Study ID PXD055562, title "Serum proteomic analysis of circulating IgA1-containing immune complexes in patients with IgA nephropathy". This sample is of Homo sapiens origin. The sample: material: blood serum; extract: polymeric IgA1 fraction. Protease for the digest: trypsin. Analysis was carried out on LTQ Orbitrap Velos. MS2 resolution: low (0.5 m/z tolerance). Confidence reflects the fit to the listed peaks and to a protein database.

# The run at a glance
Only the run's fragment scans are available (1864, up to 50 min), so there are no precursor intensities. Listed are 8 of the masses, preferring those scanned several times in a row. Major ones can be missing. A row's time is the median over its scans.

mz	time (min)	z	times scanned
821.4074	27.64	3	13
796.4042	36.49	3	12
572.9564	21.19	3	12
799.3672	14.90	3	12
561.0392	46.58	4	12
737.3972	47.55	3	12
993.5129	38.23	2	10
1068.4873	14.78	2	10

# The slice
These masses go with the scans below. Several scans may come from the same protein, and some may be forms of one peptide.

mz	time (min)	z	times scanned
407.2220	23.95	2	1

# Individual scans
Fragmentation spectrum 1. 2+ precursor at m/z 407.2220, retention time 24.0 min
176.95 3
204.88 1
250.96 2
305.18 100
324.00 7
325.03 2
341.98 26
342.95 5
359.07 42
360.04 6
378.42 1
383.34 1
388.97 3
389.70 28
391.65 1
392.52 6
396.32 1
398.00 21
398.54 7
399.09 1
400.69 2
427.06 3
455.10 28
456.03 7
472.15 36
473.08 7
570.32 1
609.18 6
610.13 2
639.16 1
Match: RSNPPSR (90%)
From: Gap junction beta-1 protein (GJB1, P08034)
Peaks accounted for: 359.07 y(3)+; 455.10 b(4)+; 341.98 y(3)-NH3+; 398.00 parent-H2O++; 360.04 y(3)+ isotope; 427.06 a(4)+

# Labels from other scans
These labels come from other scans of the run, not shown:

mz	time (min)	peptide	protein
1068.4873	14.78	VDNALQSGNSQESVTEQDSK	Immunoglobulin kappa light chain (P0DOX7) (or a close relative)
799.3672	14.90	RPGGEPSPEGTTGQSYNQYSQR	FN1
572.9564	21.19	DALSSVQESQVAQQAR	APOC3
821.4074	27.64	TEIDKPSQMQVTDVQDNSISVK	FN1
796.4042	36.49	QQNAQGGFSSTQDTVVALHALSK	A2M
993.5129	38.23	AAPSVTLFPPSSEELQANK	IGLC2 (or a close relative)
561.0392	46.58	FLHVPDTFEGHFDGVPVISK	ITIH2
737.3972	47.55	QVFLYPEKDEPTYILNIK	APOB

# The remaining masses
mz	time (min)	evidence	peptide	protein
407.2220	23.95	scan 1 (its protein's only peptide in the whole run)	RSNPPSR	GJB1 (rests on one peptide)